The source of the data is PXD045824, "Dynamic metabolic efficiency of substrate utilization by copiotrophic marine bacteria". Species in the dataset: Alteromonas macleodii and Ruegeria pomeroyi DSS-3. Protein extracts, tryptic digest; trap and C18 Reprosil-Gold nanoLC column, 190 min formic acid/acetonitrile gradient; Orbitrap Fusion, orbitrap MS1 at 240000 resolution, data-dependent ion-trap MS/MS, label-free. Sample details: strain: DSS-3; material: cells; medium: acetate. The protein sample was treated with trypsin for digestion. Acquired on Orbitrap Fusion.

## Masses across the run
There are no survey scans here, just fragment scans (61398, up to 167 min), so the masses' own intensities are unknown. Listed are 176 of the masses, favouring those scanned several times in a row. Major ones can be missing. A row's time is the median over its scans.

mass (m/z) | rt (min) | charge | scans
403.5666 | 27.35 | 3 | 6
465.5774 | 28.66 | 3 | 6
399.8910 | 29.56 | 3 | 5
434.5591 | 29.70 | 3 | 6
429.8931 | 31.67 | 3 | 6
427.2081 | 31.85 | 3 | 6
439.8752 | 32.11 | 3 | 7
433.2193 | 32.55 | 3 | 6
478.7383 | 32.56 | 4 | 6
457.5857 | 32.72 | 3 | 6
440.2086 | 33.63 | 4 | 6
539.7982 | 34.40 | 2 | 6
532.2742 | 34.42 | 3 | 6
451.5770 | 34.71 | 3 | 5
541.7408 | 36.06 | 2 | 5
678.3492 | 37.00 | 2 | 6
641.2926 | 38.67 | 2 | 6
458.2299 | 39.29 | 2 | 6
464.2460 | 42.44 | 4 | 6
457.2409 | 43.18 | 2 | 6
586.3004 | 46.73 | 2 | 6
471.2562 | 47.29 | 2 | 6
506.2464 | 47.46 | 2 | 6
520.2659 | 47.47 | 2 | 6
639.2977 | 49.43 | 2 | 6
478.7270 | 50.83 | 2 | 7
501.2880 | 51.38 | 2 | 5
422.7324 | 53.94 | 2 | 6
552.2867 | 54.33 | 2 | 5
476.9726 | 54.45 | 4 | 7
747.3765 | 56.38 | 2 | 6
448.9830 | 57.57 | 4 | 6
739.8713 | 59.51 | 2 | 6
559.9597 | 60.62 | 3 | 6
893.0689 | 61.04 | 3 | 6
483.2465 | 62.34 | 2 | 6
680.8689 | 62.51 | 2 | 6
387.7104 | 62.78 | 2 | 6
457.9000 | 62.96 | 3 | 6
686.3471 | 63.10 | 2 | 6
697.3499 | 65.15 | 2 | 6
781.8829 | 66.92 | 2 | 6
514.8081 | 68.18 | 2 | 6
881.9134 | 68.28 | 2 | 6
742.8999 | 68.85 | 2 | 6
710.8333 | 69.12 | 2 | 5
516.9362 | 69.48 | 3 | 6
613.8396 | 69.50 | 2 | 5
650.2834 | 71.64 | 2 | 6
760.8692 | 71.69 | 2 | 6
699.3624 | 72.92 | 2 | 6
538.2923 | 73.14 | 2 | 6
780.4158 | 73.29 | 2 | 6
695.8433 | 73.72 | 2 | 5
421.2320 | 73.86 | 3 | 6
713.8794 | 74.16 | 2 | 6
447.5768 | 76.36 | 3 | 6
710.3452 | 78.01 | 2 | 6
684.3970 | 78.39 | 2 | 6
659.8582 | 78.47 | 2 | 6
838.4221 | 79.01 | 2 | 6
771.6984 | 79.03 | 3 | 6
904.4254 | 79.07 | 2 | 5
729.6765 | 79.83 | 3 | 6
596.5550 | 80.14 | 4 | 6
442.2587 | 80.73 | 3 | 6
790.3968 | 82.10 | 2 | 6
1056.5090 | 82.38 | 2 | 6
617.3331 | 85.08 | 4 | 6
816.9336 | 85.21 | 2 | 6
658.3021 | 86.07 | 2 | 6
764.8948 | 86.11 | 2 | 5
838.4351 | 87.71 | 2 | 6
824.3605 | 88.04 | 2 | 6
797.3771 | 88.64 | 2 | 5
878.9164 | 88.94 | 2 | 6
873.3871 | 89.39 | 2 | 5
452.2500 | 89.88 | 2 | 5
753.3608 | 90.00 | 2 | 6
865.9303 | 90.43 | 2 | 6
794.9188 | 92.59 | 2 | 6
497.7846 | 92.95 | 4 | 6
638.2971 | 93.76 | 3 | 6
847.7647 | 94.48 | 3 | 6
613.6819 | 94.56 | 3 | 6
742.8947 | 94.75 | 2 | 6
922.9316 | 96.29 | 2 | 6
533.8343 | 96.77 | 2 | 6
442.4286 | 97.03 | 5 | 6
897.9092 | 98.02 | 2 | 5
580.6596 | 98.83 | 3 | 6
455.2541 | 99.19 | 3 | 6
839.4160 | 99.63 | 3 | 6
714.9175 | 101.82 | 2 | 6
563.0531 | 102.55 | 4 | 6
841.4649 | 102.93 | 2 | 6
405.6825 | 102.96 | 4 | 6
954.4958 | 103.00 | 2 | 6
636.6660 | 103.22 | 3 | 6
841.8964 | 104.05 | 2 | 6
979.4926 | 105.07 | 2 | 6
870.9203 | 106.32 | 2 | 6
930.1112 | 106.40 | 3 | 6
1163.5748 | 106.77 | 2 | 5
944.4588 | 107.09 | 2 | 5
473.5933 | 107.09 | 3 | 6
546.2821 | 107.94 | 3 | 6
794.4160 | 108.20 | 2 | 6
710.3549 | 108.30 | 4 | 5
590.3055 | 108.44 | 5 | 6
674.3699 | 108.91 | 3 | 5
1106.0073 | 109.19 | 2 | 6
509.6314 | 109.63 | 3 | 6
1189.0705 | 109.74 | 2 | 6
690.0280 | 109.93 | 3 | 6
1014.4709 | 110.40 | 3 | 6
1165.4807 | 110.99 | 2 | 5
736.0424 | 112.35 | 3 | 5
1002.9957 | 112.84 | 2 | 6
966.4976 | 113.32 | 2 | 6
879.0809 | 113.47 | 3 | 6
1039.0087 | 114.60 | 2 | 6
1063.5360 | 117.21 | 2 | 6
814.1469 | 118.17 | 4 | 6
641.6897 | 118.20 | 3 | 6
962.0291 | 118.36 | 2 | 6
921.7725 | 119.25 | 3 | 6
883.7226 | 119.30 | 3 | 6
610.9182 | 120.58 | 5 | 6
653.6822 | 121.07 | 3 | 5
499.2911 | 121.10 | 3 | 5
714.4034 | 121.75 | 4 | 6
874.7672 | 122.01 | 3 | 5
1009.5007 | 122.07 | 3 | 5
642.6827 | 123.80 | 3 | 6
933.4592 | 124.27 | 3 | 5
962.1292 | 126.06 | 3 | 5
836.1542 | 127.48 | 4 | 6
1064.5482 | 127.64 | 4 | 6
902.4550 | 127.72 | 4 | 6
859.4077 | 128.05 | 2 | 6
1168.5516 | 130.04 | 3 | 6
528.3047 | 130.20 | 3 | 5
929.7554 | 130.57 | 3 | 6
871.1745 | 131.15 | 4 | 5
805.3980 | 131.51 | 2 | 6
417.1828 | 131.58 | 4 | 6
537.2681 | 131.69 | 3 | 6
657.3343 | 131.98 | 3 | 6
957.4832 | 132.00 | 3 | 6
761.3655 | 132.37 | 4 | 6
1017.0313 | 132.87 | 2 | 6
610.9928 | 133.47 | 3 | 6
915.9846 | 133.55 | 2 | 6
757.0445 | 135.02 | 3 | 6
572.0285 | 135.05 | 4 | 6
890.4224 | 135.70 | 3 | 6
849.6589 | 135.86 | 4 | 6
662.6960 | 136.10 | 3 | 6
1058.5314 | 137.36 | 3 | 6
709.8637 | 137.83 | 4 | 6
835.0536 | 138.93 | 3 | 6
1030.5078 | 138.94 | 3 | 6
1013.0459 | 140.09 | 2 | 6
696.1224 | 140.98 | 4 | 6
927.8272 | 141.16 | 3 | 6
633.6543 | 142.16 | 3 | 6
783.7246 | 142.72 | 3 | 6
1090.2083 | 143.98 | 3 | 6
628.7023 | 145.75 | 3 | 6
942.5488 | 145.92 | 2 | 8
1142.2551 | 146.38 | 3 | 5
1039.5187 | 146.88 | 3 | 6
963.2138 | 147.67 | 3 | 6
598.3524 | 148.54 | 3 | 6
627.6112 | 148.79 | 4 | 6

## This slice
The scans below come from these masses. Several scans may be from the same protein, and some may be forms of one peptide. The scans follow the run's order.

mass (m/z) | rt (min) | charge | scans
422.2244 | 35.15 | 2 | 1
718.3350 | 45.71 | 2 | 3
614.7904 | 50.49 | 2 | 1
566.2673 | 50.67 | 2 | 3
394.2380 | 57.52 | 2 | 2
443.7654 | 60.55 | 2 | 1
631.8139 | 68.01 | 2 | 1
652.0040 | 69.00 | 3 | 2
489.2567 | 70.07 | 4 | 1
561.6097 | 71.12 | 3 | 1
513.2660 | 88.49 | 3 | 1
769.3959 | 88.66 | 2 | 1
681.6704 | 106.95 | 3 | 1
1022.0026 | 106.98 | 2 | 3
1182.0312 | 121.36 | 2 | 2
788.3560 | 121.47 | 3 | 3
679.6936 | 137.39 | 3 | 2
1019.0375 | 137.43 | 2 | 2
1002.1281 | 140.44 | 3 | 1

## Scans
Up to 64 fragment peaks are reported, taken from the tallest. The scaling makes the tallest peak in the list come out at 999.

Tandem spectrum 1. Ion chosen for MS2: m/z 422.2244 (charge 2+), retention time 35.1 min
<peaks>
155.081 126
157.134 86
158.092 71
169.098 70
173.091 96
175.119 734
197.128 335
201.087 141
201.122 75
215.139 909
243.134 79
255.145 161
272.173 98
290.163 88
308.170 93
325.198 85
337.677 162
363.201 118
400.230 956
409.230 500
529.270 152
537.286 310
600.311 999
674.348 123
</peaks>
Fragment ions: none made
Proposed peptide: no reliable match

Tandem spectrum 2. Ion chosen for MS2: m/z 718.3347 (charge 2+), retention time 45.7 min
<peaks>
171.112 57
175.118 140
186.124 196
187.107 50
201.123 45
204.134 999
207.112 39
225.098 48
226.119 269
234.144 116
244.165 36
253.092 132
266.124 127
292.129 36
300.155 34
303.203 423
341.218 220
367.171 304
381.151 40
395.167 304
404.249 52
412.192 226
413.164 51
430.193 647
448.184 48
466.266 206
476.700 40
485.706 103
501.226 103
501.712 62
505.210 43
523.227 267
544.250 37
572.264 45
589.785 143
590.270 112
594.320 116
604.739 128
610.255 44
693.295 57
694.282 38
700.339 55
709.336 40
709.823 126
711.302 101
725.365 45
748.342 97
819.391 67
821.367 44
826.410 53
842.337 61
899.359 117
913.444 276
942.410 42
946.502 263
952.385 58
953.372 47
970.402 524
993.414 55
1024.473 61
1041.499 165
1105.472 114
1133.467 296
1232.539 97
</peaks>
Fragment ions: y_2 +GK = 204.134, y_3 +V = 303.203, y_4 +Y = 466.266, y_6 +GA = 594.320, y_7 +M = 725.365, y_8 +T = 826.410, y_9 +S = 913.444, y_10 +Q = 1041.499, y_11++ +H = 589.785, b_4 = 395.167, b_5 +Q = 523.227, b_6 +S = 610.255, b_7 +T = 711.302, b_8 +M = 842.337, b_9 +G = 899.359, b_10 +A = 970.402, b_10++ = 485.706, b_11 +Y = 1133.467, b_12 +V = 1232.539, y_2-H2O = 186.124, y_2-NH3 = 187.107, y_10-NH3 = 1024.473, b_5-H2O = 505.210, b_7-H2O = 693.295, b_7-NH3 = 694.282, b_8-NH3++ = 413.164, b_10-H2O = 952.385, b_10-NH3 = 953.372, b_10-H2O++ = 476.700, a_4 = 367.171, a_10 = 942.410, a_11 = 1105.472, prec-H2O++ = 709.336, prec-NH3++ = 709.823, internal DH-CO = 225.098, internal DH = 253.092, internal HQ = 266.124, internal GAY = 292.129, internal DHQ = 381.151, internal QSTM = 448.184
Proposed peptide: AADHQSTMGAYVGK (confident)

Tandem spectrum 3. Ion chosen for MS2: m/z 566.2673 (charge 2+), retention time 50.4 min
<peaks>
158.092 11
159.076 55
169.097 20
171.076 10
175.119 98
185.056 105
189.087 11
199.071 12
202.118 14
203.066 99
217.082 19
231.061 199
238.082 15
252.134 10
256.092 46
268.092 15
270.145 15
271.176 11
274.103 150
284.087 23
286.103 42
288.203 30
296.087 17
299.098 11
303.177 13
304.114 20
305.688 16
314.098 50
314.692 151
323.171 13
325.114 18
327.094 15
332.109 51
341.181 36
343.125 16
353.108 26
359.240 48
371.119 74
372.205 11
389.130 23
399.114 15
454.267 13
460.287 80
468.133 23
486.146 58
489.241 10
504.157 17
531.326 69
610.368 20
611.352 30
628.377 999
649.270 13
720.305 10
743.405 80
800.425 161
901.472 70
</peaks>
Fragment ions: y_1 +R = 175.119, y_2 +I = 288.203, y_3 +A = 359.240, y_4 +T = 460.287, y_5 +A = 531.326, y_6 +P = 628.377, y_6++ = 314.692, y_7 +D = 743.405, y_7++ = 372.205, y_8 +G = 800.425, y_9 +T = 901.472, b_2 +DD = 231.061, b_3 +T = 332.109, b_4 +G = 389.130, b_5 +D = 504.157, y_1-NH3 = 158.092, y_2-NH3 = 271.176, y_6-H2O = 610.368, y_6-NH3 = 611.352, y_6-H2O++ = 305.688, b_3-H2O = 314.098, b_4-H2O = 371.119, b_5-H2O = 486.146, a_2 = 203.066, a_3 = 304.114, internal TG = 159.076, internal PA = 169.097, internal DT-CO = 189.087, internal DT-H2O = 199.071, internal DT = 217.082, internal PAT-H2O = 252.134, internal DTG-H2O = 256.092, internal PAT = 270.145, internal DTG = 274.103, internal PATA = 341.181, internal PATAI = 454.267
Proposed peptide: DDTGDPATAIR (confident)

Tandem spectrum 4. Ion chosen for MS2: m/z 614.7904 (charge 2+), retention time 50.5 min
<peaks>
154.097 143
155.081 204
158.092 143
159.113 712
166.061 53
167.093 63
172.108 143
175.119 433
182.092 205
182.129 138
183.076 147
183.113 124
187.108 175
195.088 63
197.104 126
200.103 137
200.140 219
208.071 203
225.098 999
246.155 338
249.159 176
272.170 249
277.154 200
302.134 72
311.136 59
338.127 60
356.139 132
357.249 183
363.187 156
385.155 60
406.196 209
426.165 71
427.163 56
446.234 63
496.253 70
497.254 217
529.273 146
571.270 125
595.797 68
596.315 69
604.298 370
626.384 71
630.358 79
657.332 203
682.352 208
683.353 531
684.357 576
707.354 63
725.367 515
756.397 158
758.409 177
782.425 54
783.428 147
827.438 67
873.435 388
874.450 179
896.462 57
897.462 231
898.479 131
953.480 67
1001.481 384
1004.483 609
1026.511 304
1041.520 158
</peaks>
Fragment ions: y_1 +R = 175.119, y_2 +A = 246.155, y_4 +AE = 446.234, y_6 +AL = 630.358, y_7 +Q = 758.409, y_8 +D = 873.435, y_9 +M = 1004.483, y_10++ +H = 571.270, b_2 +SH = 225.098, b_3 +M = 356.139, y_1-NH3 = 158.092, b_3-H2O = 338.127, a_2 = 197.104
Proposed peptide: SHMDQALAEAR (confident)

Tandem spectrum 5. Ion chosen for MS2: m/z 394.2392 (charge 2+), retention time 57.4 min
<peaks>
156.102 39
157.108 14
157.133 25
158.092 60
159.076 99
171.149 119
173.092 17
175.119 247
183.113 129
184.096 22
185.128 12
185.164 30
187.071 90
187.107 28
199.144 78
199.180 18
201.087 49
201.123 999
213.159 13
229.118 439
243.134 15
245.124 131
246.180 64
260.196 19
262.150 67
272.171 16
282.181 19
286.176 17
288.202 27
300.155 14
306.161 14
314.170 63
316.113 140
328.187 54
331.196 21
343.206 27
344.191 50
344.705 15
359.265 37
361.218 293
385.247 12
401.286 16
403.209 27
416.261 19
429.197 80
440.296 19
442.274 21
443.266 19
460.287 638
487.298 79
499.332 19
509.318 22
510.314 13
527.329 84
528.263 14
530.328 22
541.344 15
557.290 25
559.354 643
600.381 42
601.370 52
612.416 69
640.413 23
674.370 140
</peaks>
Fragment ions: y_1 +R = 175.119, y_2 +S = 262.150, y_3 +V = 361.218, y_4 +V = 460.287, y_5 +V = 559.354, b_2 +DL = 229.118, b_3 +V = 328.187, y_1-H2O = 157.108, y_1-NH3 = 158.092, y_2-NH3 = 245.124, y_3-H2O = 343.206, y_3-NH3 = 344.191, y_4-H2O = 442.274, y_5-H2O = 541.344, a_2 = 201.123, internal VV-CO = 171.149, internal LV-CO = 185.164, internal VS = 187.107, internal VV = 199.144, internal LV = 213.159, internal VVS = 286.176, internal VVVS = 385.247
Proposed peptide: DLVVVSR (probable)

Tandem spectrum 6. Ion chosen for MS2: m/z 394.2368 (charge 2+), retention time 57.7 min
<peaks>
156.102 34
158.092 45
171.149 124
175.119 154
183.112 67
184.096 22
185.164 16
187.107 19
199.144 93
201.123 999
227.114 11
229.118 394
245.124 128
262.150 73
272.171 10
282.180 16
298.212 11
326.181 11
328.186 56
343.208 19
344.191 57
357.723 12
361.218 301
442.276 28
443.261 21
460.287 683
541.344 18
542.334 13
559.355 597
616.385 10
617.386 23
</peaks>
Same precursor as scan 5 and at about the same time. The peaks in common include scan 5's b_2, b_3, y_1, y_2, y_3, y_4 and y_5.
Fragment ions: y_1 +R = 175.119, y_2 +S = 262.150, y_3 +V = 361.218, y_4 +V = 460.287, y_5 +V = 559.355, b_2 +DL = 229.118, b_3 +V = 328.186, y_1-NH3 = 158.092, y_2-NH3 = 245.124, y_3-H2O = 343.208, y_3-NH3 = 344.191, y_4-H2O = 442.276, y_4-NH3 = 443.261, y_5-H2O = 541.344, y_5-NH3 = 542.334, a_2 = 201.123, internal VV-CO = 171.149, internal VS = 187.107, internal VV = 199.144, internal VVV = 298.212
Proposed peptide: DLVVVSR (confident)

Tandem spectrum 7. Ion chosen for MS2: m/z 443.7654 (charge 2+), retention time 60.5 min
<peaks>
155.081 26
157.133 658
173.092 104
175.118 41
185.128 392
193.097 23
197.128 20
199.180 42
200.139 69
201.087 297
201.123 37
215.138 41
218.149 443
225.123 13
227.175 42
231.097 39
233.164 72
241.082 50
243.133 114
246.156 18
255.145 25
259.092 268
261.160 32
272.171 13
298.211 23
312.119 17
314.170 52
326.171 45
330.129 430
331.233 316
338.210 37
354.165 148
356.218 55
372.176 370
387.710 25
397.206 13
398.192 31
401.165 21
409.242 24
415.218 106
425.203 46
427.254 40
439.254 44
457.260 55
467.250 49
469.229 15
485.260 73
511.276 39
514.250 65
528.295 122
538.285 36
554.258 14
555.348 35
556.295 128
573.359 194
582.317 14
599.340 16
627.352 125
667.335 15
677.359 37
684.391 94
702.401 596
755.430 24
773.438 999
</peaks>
Fragment ions: y_2 +AK = 218.149, y_3 +I = 331.233, y_5 +EL = 573.359, y_6 +E = 702.401, y_7 +A = 773.438, b_2 +IA = 185.128, b_3 +E = 314.170, b_5 +EL = 556.295, y_2-H2O = 200.139, y_2-NH3 = 201.123, y_5-H2O = 555.348, y_6-H2O = 684.391, y_7-H2O = 755.430, b_4-H2O = 425.203, b_5-H2O = 538.285, a_2 = 157.133, internal AE-CO = 173.092, internal LI-CO = 199.180, internal AE = 201.087, internal EL-CO = 215.138, internal EL-H2O = 225.123, internal LI = 227.175, internal EE-CO = 231.097, internal EE-H2O = 241.082, internal EL = 243.133, internal EE = 259.092, internal LIA = 298.211, internal AEE-H2O = 312.119, internal AEE = 330.129, internal EEL-H2O = 354.165, internal ELI = 356.218, internal EEL = 372.176, internal ELIA = 427.254, internal EELI = 485.260
Proposed peptide: IAEELIAK (confident)

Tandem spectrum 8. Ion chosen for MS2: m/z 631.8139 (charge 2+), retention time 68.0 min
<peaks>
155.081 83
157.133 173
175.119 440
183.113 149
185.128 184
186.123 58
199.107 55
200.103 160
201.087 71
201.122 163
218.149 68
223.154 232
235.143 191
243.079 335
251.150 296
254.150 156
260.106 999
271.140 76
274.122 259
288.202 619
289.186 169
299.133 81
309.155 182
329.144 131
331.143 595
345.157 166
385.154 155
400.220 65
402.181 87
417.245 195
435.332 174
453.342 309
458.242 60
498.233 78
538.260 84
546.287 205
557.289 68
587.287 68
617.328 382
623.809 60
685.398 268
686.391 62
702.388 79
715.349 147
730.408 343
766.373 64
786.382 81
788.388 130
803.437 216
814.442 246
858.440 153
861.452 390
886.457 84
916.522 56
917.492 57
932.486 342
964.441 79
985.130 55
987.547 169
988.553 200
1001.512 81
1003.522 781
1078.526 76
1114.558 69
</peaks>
Fragment ions: y_2 +AK = 218.149, y_3 +A = 289.186, y_4 +Q = 417.245, y_5 +E = 546.287, y_6 +A = 617.328, y_7 +L = 730.408, y_8 +M = 861.452, y_9 +A = 932.486, y_10 +A = 1003.522, b_2 +MQ = 260.106, b_3 +A = 331.143, b_4 +A = 402.181, y_2-NH3 = 201.122, y_4-NH3 = 400.220, y_11-NH3 = 1114.558, y_11-H2O++ = 557.289, b_2-NH3 = 243.079, b_4-NH3 = 385.154, internal LA-CO = 157.133, internal LA = 185.128, internal QA = 200.103, internal AE = 201.087, internal QAA = 271.140, internal AAM = 274.122, internal AEQ = 329.144
Proposed peptide: MQAAMLAEQAAK (confident)

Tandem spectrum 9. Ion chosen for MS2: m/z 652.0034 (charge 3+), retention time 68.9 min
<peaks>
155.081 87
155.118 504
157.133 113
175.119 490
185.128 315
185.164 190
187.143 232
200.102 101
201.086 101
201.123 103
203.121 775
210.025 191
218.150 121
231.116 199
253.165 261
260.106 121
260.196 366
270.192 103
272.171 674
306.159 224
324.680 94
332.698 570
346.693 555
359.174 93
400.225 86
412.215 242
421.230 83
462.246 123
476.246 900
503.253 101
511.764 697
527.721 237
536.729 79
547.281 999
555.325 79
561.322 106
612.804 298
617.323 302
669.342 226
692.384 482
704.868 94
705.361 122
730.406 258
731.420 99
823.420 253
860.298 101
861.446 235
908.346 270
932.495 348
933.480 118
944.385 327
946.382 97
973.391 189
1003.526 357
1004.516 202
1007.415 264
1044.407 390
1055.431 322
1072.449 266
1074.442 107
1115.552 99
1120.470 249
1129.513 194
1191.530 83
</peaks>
Compared with scan 8, the neutral mass is about 691.38 Da heavier. The peaks in common include that scan's y_2, y_6, y_7, y_8, y_9 and y_10.
Fragment ions: y_2 +AK = 218.150, y_6 = 617.323, y_7 +L = 730.406, y_8 +M = 861.446, y_9 +A = 932.495, y_10 +A = 1003.526, b_2 +LR = 270.192, b_5 +PST = 555.325, b_6 +H = 692.384, b_6++ = 346.693, b_7 +M = 823.420, b_7++ = 412.215, b_8++ +Q = 476.246, b_9++ +A = 511.764, b_10++ +A = 547.281, b_11++ +M = 612.804, b_12++ +L = 669.342, b_13++ +A = 704.868, y_2-NH3 = 201.123, y_4-NH3 = 400.225, b_2-NH3 = 253.165, b_3-H2O++ = 175.119, b_8-H2O = 933.480, b_9-H2O = 1004.516, b_9-NH3++ = 503.253, internal LA-CO = 157.133, internal LA = 185.128, internal QA = 200.102, internal AE = 201.086, internal MQ = 260.106
Proposed peptide: LRPSTHMQAAMLAEQAAK (confident)

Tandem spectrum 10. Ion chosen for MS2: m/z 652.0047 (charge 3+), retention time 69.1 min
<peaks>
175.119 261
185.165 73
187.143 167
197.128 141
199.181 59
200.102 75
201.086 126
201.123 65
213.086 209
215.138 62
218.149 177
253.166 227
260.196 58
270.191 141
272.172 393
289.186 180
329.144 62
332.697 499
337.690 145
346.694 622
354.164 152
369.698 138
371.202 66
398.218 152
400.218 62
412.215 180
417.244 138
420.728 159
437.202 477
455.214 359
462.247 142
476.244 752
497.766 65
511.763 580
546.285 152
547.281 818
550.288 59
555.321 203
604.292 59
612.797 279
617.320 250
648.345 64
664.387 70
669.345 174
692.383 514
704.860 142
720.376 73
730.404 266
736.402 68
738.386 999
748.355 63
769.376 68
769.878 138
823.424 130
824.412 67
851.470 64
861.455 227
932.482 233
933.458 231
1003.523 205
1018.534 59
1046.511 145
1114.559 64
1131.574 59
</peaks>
Same precursor as scan 9 and at about the same time. The peaks in common include scan 9's b_12++, b_13++, y_2, y_6, y_7, y_8, y_9 and y_10.
Fragment ions: y_2 +AK = 218.149, y_3 +A = 289.186, y_4 +Q = 417.244, y_5 +E = 546.285, y_6 +A = 617.320, y_7 +L = 730.404, y_8 +M = 861.455, y_9 +A = 932.482, y_10 +A = 1003.523, y_11 +Q = 1131.574, b_2 +LR = 270.191, b_5 +PST = 555.321, b_6 +H = 692.383, b_6++ = 346.694, b_7 +M = 823.424, b_7++ = 412.215, b_8++ +Q = 476.244, b_9++ +A = 511.763, b_10++ +A = 547.281, b_11++ +M = 612.797, b_12++ +L = 669.345, b_13++ +A = 704.860, b_14++ +E = 769.376, y_2-NH3 = 201.123, y_4-NH3 = 400.218, y_11-NH3 = 1114.559, b_2-NH3 = 253.166, b_3-H2O++ = 175.119, b_6-H2O++ = 337.690, b_8-H2O = 933.458, b_11-NH3++ = 604.292, b_15-H2O++ = 824.412, a_6 = 664.387, internal QA = 200.102, internal AE = 201.086, internal AEQ = 329.144
Proposed peptide: LRPSTHMQAAMLAEQAAK (confident)

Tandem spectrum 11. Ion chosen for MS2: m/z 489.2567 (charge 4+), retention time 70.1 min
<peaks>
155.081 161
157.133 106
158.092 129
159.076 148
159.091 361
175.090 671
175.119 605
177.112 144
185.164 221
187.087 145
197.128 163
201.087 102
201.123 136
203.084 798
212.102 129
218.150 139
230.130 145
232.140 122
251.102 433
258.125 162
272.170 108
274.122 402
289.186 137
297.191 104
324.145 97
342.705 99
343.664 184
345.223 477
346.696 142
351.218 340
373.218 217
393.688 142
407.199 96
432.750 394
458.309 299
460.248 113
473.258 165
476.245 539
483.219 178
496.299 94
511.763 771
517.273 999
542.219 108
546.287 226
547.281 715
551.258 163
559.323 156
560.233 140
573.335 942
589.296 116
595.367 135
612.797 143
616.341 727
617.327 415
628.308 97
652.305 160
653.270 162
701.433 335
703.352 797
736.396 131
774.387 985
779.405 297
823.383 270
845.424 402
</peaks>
Same neutral mass as scan 10, in a different charge state. The peaks in common include that scan's b_8++, b_9++, b_10++, b_11++, y_2, y_3, y_5 and y_6.
Fragment ions: y_2 +AK = 218.150, y_3 +A = 289.186, y_5 +EQ = 546.287, y_6 +A = 617.327, b_6++ = 346.696, b_8++ +MQ = 476.245, b_9++ +A = 511.763, b_10++ +A = 547.281, b_11++ +M = 612.797, y_2-NH3 = 201.123, b_3-H2O++ = 175.119, internal AAM = 274.122
Proposed peptide: LRPSTHMQAAMLAEQAAK (confident)

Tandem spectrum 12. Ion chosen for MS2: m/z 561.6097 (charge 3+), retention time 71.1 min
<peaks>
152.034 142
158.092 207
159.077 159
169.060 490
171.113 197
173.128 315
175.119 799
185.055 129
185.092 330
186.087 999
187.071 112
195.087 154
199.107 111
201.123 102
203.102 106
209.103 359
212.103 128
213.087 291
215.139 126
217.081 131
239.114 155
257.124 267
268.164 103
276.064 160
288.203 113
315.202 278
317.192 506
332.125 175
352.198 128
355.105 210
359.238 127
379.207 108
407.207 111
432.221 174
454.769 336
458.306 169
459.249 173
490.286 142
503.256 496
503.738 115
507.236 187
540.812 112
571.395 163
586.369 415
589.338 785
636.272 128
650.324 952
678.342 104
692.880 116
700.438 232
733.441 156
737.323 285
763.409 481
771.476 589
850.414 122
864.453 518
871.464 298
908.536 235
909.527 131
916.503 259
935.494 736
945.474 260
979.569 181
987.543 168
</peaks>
Fragment ions: y_1 +R = 175.119, y_2 +L = 288.203, y_3 +A = 359.238, y_4 +V = 458.306, y_5 +I = 571.395, y_6 +E = 700.438, y_7 +A = 771.476, y_8 +H = 908.536, y_8++ = 454.769, y_9 +A = 979.569, y_9++ = 490.286, y_10++ +T = 540.812, y_11++ +P = 589.338, y_1-NH3 = 158.092, b_2-H2O = 213.087, a_2 = 203.102, internal PTAH = 407.207
Proposed peptide: ETC(+57.02)DPTAHAEIVALR (confident)
Likely also present: GQATLFADAAR [z=2] - b_2 = 186.087, b_3 = 257.124, y_3 = 317.192, y_4 = 432.221, y_5 = 503.256, y_6 = 650.324, y_7 = 763.409, y_8 = 864.453, y_9 = 935.494

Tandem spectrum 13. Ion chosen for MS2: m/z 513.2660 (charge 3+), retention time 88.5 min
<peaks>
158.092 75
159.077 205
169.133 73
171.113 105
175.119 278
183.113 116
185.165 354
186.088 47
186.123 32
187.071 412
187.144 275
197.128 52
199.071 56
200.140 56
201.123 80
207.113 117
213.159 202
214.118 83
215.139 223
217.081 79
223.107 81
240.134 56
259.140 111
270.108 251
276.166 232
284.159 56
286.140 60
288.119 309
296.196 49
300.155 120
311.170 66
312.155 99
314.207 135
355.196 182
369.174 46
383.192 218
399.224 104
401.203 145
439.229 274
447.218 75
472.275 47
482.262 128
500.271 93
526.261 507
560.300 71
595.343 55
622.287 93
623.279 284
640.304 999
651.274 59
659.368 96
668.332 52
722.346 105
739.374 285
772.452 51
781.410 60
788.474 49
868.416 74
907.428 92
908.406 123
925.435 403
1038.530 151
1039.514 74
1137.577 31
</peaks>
Fragment ions: y_1 +R = 175.119, y_2 +T = 276.166, y_3 +Y = 439.229, y_4 +S = 526.261, y_5 +N = 640.304, y_6 +V = 739.374, y_7 +E = 868.416, y_8 +G = 925.435, b_2 +AD = 187.071, b_3 +T = 288.119, b_4 +I = 401.203, b_5 +V = 500.271, y_1-NH3 = 158.092, y_2-NH3 = 259.140, y_5-NH3 = 623.279, y_6-NH3 = 722.346, y_8-H2O = 907.428, y_8-NH3 = 908.406, b_3-H2O = 270.108, b_4-H2O = 383.192, b_5-H2O = 482.262, b_6-H2O = 595.343, b_8-H2O = 781.410, a_2 = 159.077, a_5 = 472.275, internal LG = 171.113, internal IV-CO = 185.165, internal VN-CO = 186.123, internal TI-CO = 187.144, internal TI-H2O = 197.128, internal DT-H2O = 199.071, internal IV = 213.159, internal VN = 214.118, internal TI = 215.139, internal DT = 217.081, internal GEV = 286.140, internal TIV-H2O = 296.196, internal LGE = 300.155, internal TIV = 314.207, internal VLGE = 399.224
Proposed peptide: ADTIVLGEVNSYTR (confident)

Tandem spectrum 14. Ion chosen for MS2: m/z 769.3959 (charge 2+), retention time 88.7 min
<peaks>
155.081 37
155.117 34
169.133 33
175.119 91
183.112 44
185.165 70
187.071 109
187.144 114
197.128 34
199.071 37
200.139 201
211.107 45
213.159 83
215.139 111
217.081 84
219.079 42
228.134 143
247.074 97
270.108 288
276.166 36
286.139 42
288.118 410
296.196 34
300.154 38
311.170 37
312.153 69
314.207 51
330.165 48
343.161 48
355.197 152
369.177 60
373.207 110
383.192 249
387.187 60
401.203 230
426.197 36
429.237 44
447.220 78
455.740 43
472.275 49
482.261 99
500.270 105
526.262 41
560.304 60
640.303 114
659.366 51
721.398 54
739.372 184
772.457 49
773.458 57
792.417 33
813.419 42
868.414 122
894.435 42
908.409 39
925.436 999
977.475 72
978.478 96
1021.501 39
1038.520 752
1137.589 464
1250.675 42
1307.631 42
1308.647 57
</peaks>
The same neutral mass as scan 13, in a different charge state and at about the same time. Recurring here: that scan's b_5, y_1, y_2, y_4, y_5, y_6, y_7 and y_8.
Fragment ions: y_1 +R = 175.119, y_2 +T = 276.166, y_4 +SY = 526.262, y_5 +N = 640.303, y_6 +V = 739.372, y_7 +E = 868.414, y_8 +G = 925.436, y_9 +L = 1038.520, y_10 +V = 1137.589, y_11 +I = 1250.675, b_2 +AD = 187.071, b_3 +T = 288.118, b_4 +I = 401.203, b_5 +V = 500.270, y_7-NH3++ = 426.197, y_8-NH3 = 908.409, y_9-NH3 = 1021.501, b_3-H2O = 270.108, b_4-H2O = 383.192, b_5-H2O = 482.261, a_4 = 373.207, a_5 = 472.275, internal IV-CO = 185.165, internal TI-CO = 187.144, internal TI-H2O = 197.128, internal DT-H2O = 199.071, internal IV = 213.159, internal TI = 215.139, internal DT = 217.081, internal GEV = 286.139, internal TIV-H2O = 296.196, internal LGE = 300.154, internal DTI-H2O = 312.153, internal TIV = 314.207, internal DTI = 330.165, internal EVN = 343.161, internal DTIV = 429.237
Proposed peptide: ADTIVLGEVNSYTR (confident)

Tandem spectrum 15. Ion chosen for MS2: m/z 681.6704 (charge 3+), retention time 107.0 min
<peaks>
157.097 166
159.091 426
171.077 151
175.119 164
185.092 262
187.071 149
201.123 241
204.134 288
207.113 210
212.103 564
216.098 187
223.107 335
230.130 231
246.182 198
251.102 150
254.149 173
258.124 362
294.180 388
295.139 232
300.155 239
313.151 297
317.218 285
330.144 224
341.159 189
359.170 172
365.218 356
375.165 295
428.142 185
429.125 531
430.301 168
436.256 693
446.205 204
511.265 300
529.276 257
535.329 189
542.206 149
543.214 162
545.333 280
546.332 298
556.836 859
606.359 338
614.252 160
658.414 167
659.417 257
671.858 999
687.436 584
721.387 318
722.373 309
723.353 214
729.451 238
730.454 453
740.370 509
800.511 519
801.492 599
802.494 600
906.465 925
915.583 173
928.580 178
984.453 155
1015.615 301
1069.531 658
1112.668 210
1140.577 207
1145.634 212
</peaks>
Fragment ions: y_2 +FK = 294.180, y_3 +A = 365.218, y_4 +A = 436.256, y_5 +V = 535.329, y_6 +A = 606.359, y_7 +D = 721.387, y_9 +GQ = 906.465, y_10 +Y = 1069.531, y_11 +A = 1140.577, b_2 +WA = 258.124, b_3 +T = 359.170, b_5 +VA = 529.276, b_7 +PN = 740.370, b_3-H2O = 341.159, b_5-H2O = 511.265, a_2 = 230.130, internal PNY = 375.165, internal APNY = 446.205, imm(W) = 159.091
Proposed peptide: WATVAPNYAYGQDAVAAFK (confident)
Likely also present: YSPSQISAVILGK [z=2] - y_2 = 204.134, b_2 = 251.102, y_3 = 317.218, y_4 = 430.301, y_7 = 687.436, y_9 = 928.580, y_10 = 1015.615, y_11 = 1112.668

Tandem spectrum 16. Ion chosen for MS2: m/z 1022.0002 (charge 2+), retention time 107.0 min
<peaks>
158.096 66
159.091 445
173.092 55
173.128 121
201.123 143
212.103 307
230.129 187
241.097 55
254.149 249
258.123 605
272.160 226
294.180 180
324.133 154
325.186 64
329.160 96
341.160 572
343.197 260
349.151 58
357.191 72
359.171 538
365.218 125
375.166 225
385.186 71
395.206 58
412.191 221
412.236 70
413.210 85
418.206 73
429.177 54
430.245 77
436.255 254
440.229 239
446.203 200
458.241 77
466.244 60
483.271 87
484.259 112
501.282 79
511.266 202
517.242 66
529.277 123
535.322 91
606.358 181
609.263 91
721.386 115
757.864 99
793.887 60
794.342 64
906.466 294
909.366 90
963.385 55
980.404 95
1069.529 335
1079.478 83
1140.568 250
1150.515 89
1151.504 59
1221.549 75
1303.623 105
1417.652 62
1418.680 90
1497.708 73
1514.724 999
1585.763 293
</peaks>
Same neutral mass as scan 15, at another charge and at about the same time. Recurring here: that scan's y_3, y_4, y_5, y_6, y_7, y_9, y_10 and y_11.
Fragment ions: y_2 +FK = 294.180, y_3 +A = 365.218, y_4 +A = 436.255, y_5 +V = 535.322, y_6 +A = 606.358, y_7 +D = 721.386, y_9 +GQ = 906.466, y_10 +Y = 1069.529, y_11 +A = 1140.568, y_12 +Y = 1303.623, y_14 +PN = 1514.724, y_14++ = 757.864, y_15 +A = 1585.763, b_2 +WA = 258.123, b_3 +T = 359.171, b_4 +V = 458.241, b_5 +A = 529.277, y_14-NH3 = 1497.708, b_3-H2O = 341.160, b_4-H2O = 440.229, b_5-H2O = 511.266, a_2 = 230.129, a_4 = 430.245, a_5 = 501.282, internal AT = 173.092, internal TV-CO = 173.128, internal TV = 201.123, internal PN = 212.103, internal ATV-H2O = 254.149, internal ATV = 272.160, internal ATVA = 343.197, internal NYA = 349.151, internal PNY = 375.166, internal APNY = 446.203, internal PNYAY = 609.263, imm(W) = 159.091
Proposed peptide: WATVAPNYAYGQDAVAAFK (confident)

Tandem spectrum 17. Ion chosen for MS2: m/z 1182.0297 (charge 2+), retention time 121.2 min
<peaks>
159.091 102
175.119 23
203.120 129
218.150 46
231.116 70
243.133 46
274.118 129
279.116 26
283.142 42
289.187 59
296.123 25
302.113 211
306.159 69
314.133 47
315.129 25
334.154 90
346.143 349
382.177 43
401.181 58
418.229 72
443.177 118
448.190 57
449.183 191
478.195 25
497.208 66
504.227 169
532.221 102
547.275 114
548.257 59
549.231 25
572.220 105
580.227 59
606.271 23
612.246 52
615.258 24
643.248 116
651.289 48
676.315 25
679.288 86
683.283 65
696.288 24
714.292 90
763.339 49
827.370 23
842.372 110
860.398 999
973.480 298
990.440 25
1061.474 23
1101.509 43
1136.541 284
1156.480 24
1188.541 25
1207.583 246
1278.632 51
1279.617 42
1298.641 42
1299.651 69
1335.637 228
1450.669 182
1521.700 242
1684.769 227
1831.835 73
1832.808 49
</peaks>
Fragment ions: y_2 +AK = 218.150, y_3 +A = 289.187, y_4 +E = 418.229, y_5 +E = 547.275, y_6 +E = 676.315, y_7 +S = 763.339, y_8 +P = 860.398, y_9 +L = 973.480, y_10 +Y = 1136.541, y_11 +A = 1207.583, y_12 +A = 1278.632, y_13 +G = 1335.637, y_14 +D = 1450.669, y_15 +A = 1521.700, y_16 +Y = 1684.769, y_17 +F = 1831.835, b_2 +MV = 231.116, b_3 +D = 346.143, b_4 +W = 532.221, b_5 +F = 679.288, b_10 = 1156.480, a_2 = 203.120, a_4 = 504.227, internal DW-CO = 274.118, internal PSE-H2O = 296.123, internal DW = 302.113, internal WF-CO = 306.159, internal PSE = 314.133, internal ADGA = 315.129, internal WF = 334.154, internal FYA = 382.177, internal VDW = 401.181, internal PSEE = 443.177, internal DWF = 449.183, internal PSEEE = 572.220, internal DWFY = 612.246, imm(W) = 159.091
Proposed peptide: MVDWFYADGAAYLPSEEEAAK (confident)

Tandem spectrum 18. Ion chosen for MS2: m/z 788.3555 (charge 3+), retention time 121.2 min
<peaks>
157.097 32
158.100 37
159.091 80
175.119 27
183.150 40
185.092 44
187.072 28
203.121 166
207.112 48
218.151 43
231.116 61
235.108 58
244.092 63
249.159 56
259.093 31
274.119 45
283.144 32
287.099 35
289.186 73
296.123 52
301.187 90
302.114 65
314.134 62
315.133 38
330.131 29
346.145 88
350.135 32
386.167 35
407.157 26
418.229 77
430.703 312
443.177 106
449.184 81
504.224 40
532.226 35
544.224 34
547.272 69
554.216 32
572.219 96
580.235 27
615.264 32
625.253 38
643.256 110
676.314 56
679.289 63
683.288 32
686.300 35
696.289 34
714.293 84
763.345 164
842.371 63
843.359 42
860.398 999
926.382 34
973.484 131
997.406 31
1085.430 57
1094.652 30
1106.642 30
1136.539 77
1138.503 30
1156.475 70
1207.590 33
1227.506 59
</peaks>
The same neutral mass as scan 17, in a different charge state and at about the same time. Recurring here: that scan's y_4, y_5, y_6, y_7, y_8, y_9, y_10 and y_11.
Fragment ions: y_2 +AK = 218.151, y_3 +A = 289.186, y_4 +E = 418.229, y_5 +E = 547.272, y_6 +E = 676.314, y_7 +S = 763.345, y_8 +P = 860.398, y_8++ = 430.703, y_9 +L = 973.484, y_10 +Y = 1136.539, y_11 +A = 1207.590, b_2 +MV = 231.116, b_3 +D = 346.145, b_4 +W = 532.226, b_5 +F = 679.289, b_9 = 1085.430, b_10 +A = 1156.475, b_11 +A = 1227.506, a_2 = 203.121, a_4 = 504.224, internal PS-CO = 157.097, internal PS = 185.092, internal AD = 187.072, internal YA-CO = 207.112, internal YA = 235.108, internal ADG = 244.092, internal EE = 259.093, internal DW-CO = 274.119, internal PSE-H2O = 296.123, internal DW = 302.114, internal PSE = 314.134, internal EEA = 330.131, internal YAD = 350.135, internal YADG = 407.157, internal PSEE = 443.177, internal DWF = 449.184, internal PSEEE = 572.219, internal PSEEEA = 643.256, imm(W) = 159.091
Proposed peptide: MVDWFYADGAAYLPSEEEAAK (confident)

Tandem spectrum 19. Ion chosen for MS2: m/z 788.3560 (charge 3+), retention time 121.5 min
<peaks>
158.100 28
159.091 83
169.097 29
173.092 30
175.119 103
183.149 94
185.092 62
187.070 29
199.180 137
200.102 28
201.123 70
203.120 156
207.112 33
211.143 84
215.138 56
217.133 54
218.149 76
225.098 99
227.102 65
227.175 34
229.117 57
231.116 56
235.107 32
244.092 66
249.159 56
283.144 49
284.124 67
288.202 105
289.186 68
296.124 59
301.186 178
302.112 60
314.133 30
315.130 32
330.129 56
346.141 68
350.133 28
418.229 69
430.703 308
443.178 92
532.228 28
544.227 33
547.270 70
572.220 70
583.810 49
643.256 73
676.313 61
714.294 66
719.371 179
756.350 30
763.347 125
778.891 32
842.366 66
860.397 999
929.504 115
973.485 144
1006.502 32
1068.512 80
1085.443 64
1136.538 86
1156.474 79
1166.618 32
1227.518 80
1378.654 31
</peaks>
Same neutral mass as scan 17, in a different charge state and at about the same time. Shared peaks include that scan's y_3, y_4, y_5, y_6, y_7, y_8, y_9 and y_10.
Fragment ions: y_2 +AK = 218.149, y_3 +A = 289.186, y_4 +E = 418.229, y_5 +E = 547.270, y_6 +E = 676.313, y_7 +S = 763.347, y_8 +P = 860.397, y_8++ = 430.703, y_9 +L = 973.485, y_10 +Y = 1136.538, b_2 +MV = 231.116, b_3 +D = 346.141, b_4 +W = 532.228, b_6 +FY = 842.366, b_9 +ADG = 1085.443, b_10 +A = 1156.474, b_11 +A = 1227.518, y_2-NH3 = 201.123, a_2 = 203.120, internal LP-CO = 183.149, internal PS = 185.092, internal AD = 187.070, internal GAA = 200.102, internal YA-CO = 207.112, internal LP = 211.143, internal YA = 235.107, internal ADG = 244.092, internal PSE-H2O = 296.124, internal DW = 302.112, internal PSE = 314.133, internal ADGA = 315.130, internal EEA = 330.129, internal YAD = 350.133, internal PSEE = 443.178, internal PSEEE = 572.220, internal PSEEEA = 643.256, imm(W) = 159.091
Proposed peptide: MVDWFYADGAAYLPSEEEAAK (confident)

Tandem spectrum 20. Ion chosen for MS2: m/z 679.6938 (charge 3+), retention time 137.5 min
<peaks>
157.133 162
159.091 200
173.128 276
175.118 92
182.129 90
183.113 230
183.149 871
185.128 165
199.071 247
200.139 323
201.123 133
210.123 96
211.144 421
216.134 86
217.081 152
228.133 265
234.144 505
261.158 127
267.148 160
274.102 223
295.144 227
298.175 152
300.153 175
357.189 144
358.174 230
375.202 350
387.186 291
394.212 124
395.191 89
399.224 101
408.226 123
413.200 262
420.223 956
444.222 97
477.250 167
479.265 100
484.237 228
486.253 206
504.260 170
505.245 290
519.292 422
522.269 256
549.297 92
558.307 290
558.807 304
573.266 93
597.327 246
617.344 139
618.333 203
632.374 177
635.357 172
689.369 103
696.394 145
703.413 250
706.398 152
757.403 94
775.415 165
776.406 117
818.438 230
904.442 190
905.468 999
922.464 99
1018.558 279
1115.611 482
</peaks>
Fragment ions: y_2 +SK = 234.144, y_3 +W = 420.223, y_4 +V = 519.292, y_5 +L = 632.374, y_6 +A = 703.413, y_7 +D = 818.438, y_8 +S = 905.468, y_9 +L = 1018.558, y_10 +P = 1115.611, y_10++ = 558.307, b_2 +QV = 228.133, b_3 +F = 375.202, b_4 +F = 522.269, b_5 +L = 635.357, b_8 +ASE = 922.464, y_2-H2O = 216.134, y_10-H2O++ = 549.297, b_2-H2O = 210.123, b_3-H2O = 357.189, b_3-NH3 = 358.174, b_4-H2O = 504.260, b_4-NH3 = 505.245, b_5-H2O = 617.344, b_6-NH3 = 689.369, b_7-H2O = 775.415, a_2 = 200.139, internal LA-CO = 157.133, internal LS-CO = 173.128, internal LS-H2O = 183.113, internal PL-CO = 183.149, internal LA = 185.128, internal SE-H2O = 199.071, internal LS = 201.123, internal PL = 211.144, internal SE = 217.081, internal FL = 261.158, internal FF-CO = 267.148, internal SDA = 274.102, internal FF = 295.144, internal PLS = 298.175, internal DAL = 300.153, internal LSDA = 387.186, internal VFF = 394.212, internal DALV = 399.224, internal FFL = 408.226, internal PLSD = 413.200, internal FFLA = 479.265, internal PLSDA = 484.237, imm(W) = 159.091, y_10++ iso1 = 558.807
Proposed peptide: QVFFLASEPLSDALVWSK (confident)

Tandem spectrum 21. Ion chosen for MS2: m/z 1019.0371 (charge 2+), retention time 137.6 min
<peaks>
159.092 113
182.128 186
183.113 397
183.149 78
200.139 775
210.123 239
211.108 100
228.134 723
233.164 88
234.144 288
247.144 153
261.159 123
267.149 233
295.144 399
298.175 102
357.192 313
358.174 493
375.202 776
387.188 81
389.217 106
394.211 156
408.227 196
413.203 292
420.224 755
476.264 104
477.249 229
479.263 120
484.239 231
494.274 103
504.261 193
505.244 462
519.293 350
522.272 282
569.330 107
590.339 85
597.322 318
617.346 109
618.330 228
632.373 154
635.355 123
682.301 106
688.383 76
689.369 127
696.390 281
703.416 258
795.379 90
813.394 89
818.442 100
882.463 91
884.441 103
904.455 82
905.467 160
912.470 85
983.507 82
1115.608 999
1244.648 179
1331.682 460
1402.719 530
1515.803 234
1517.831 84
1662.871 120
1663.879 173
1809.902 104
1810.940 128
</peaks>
Same neutral mass as scan 20, at another charge and at about the same time. Shared peaks include that scan's y_2, y_3, y_4, y_5, y_6, y_7, y_8 and y_10.
Fragment ions: y_2 +SK = 234.144, y_3 +W = 420.224, y_4 +V = 519.293, y_5 +L = 632.373, y_6 +A = 703.416, y_7 +D = 818.442, y_8 +S = 905.467, y_10 +PL = 1115.608, y_11 +E = 1244.648, y_12 +S = 1331.682, y_13 +A = 1402.719, y_14 +L = 1515.803, y_15 +F = 1662.871, b_2 +QV = 228.134, b_3 +F = 375.202, b_4 +F = 522.272, b_5 +L = 635.355, b_2-H2O = 210.123, b_2-NH3 = 211.108, b_3-H2O = 357.192, b_3-NH3 = 358.174, b_4-H2O = 504.261, b_4-NH3 = 505.244, b_5-H2O = 617.346, b_5-NH3 = 618.330, b_6-H2O = 688.383, b_6-NH3 = 689.369, b_8-H2O = 904.455, a_2 = 200.139, a_4 = 494.274, internal FL-CO = 233.164, internal VF = 247.144, internal FL = 261.159, internal FF-CO = 267.149, internal FF = 295.144, internal PLS = 298.175, internal LSDA = 387.188, internal VFF = 394.211, internal FFL = 408.227, internal PLSD = 413.203, internal FFLA = 479.263, internal PLSDA = 484.239, internal PLSDAL = 597.322, imm(W) = 159.092, y_15 iso1 = 1663.879
Proposed peptide: QVFFLASEPLSDALVWSK (confident)

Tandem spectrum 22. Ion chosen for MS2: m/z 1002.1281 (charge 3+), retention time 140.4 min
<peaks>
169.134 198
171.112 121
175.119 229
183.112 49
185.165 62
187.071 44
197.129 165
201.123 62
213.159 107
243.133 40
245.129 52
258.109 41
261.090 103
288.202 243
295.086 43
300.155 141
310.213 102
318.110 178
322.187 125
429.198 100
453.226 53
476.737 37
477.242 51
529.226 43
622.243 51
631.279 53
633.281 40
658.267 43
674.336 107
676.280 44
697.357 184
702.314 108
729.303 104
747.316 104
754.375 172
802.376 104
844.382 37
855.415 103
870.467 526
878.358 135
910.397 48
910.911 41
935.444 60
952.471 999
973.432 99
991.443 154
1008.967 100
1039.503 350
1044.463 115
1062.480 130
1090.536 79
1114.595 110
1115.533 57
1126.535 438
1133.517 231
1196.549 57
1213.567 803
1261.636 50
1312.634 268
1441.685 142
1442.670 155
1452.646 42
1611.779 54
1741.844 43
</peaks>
Fragment ions: y_1 +R = 175.119, y_2 +F = 322.187, y_3 +M = 453.226, y_5 +PF = 697.357, y_6 +G = 754.375, y_7 +T = 855.415, y_8 +P = 952.471, y_8++ = 476.737, y_9 +S = 1039.503, y_10 +S = 1126.535, y_11 +S = 1213.567, y_12 +V = 1312.634, y_13 +E = 1441.685, y_15 +GL = 1611.779, b_7 = 676.280, b_8 +A = 747.316, b_9 +M = 878.358, b_10 +L = 991.443, b_11 +A = 1062.480, b_12 +A = 1133.517, y_8-NH3 = 935.444, y_11-NH3 = 1196.549, b_6-H2O = 529.226, b_7-H2O = 658.267, b_8-H2O = 729.303, b_10-H2O = 973.432, b_11-H2O = 1044.463, internal GL = 171.112, internal EG = 187.071, internal LE = 243.133, internal PF = 245.129, internal ME = 261.090, internal EGL = 300.155, internal MEG = 318.110, internal EGLE = 429.198
Proposed peptide: AGSTETEAMLAAMEGLEVSSSPTGPFMFR (confident)

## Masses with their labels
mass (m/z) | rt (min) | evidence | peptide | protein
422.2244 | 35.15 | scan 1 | unknown | -
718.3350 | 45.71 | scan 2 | AADHQSTMGAYVGK | Branched-chain amino acid ABC transporter, periplasmic substrate-binding protein (Q5LV77)
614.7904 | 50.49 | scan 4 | SHMDQALAEAR | tadA
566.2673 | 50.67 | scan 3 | DDTGDPATAIR | Branched-chain amino acid ABC transporter, periplasmic substrate-binding protein (Q5LV77)
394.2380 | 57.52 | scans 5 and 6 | DLVVVSR | Branched-chain amino acid ABC transporter, periplasmic substrate-binding protein (Q5LV77)
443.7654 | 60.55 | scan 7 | IAEELIAK | Branched-chain amino acid ABC transporter, periplasmic substrate-binding protein (Q5LV77)
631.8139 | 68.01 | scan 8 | MQAAMLAEQAAK | Branched-chain amino acid ABC transporter, periplasmic substrate-binding protein (Q5LV77)
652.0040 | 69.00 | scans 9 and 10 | LRPSTHMQAAMLAEQAAK | Branched-chain amino acid ABC transporter, periplasmic substrate-binding protein (Q5LV77)
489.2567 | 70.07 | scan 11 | LRPSTHMQAAMLAEQAAK | Branched-chain amino acid ABC transporter, periplasmic substrate-binding protein (Q5LV77)
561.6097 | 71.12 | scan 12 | ETC(+57.02)DPTAHAEIVALR | tadA
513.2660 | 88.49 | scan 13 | ADTIVLGEVNSYTR | Branched-chain amino acid ABC transporter, periplasmic substrate-binding protein (Q5LV77)
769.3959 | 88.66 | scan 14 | ADTIVLGEVNSYTR | Branched-chain amino acid ABC transporter, periplasmic substrate-binding protein (Q5LV77)
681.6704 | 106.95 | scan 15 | WATVAPNYAYGQDAVAAFK | Branched-chain amino acid ABC transporter, periplasmic substrate-binding protein (Q5LV77)
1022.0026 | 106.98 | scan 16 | WATVAPNYAYGQDAVAAFK | Branched-chain amino acid ABC transporter, periplasmic substrate-binding protein (Q5LV77)
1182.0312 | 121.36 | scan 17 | MVDWFYADGAAYLPSEEEAAK | Branched-chain amino acid ABC transporter, periplasmic substrate-binding protein (Q5LV77)
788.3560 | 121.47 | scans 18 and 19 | MVDWFYADGAAYLPSEEEAAK | Branched-chain amino acid ABC transporter, periplasmic substrate-binding protein (Q5LV77)
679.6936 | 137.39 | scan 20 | QVFFLASEPLSDALVWSK | Branched-chain amino acid ABC transporter, periplasmic substrate-binding protein (Q5LV77)
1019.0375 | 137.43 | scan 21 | QVFFLASEPLSDALVWSK | Branched-chain amino acid ABC transporter, periplasmic substrate-binding protein (Q5LV77)
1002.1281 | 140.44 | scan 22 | AGSTETEAMLAAMEGLEVSSSPTGPFMFR | Branched-chain amino acid ABC transporter, periplasmic substrate-binding protein (Q5LV77)

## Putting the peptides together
- Scans 2, 3, 5, 6, 7, 8, 9, 10, 11, 13, 14, 15, 16, 17, 18, 19, 20, 21 and 22: 11 peptides of Branched-chain amino acid ABC transporter, periplasmic substrate-binding protein (SPO0825, Q5LV77). These scans cover residues 60-73, 102-127, 153-170, 178-195, 201-219, 359-401 and 411-431 of its 436 residues.
- Scans 4 and 12: 2 peptides of tRNA-specific adenosine deaminase (tadA, Q5LP67). These scans cover residues 5-15 and 46-60 of its 159 residues.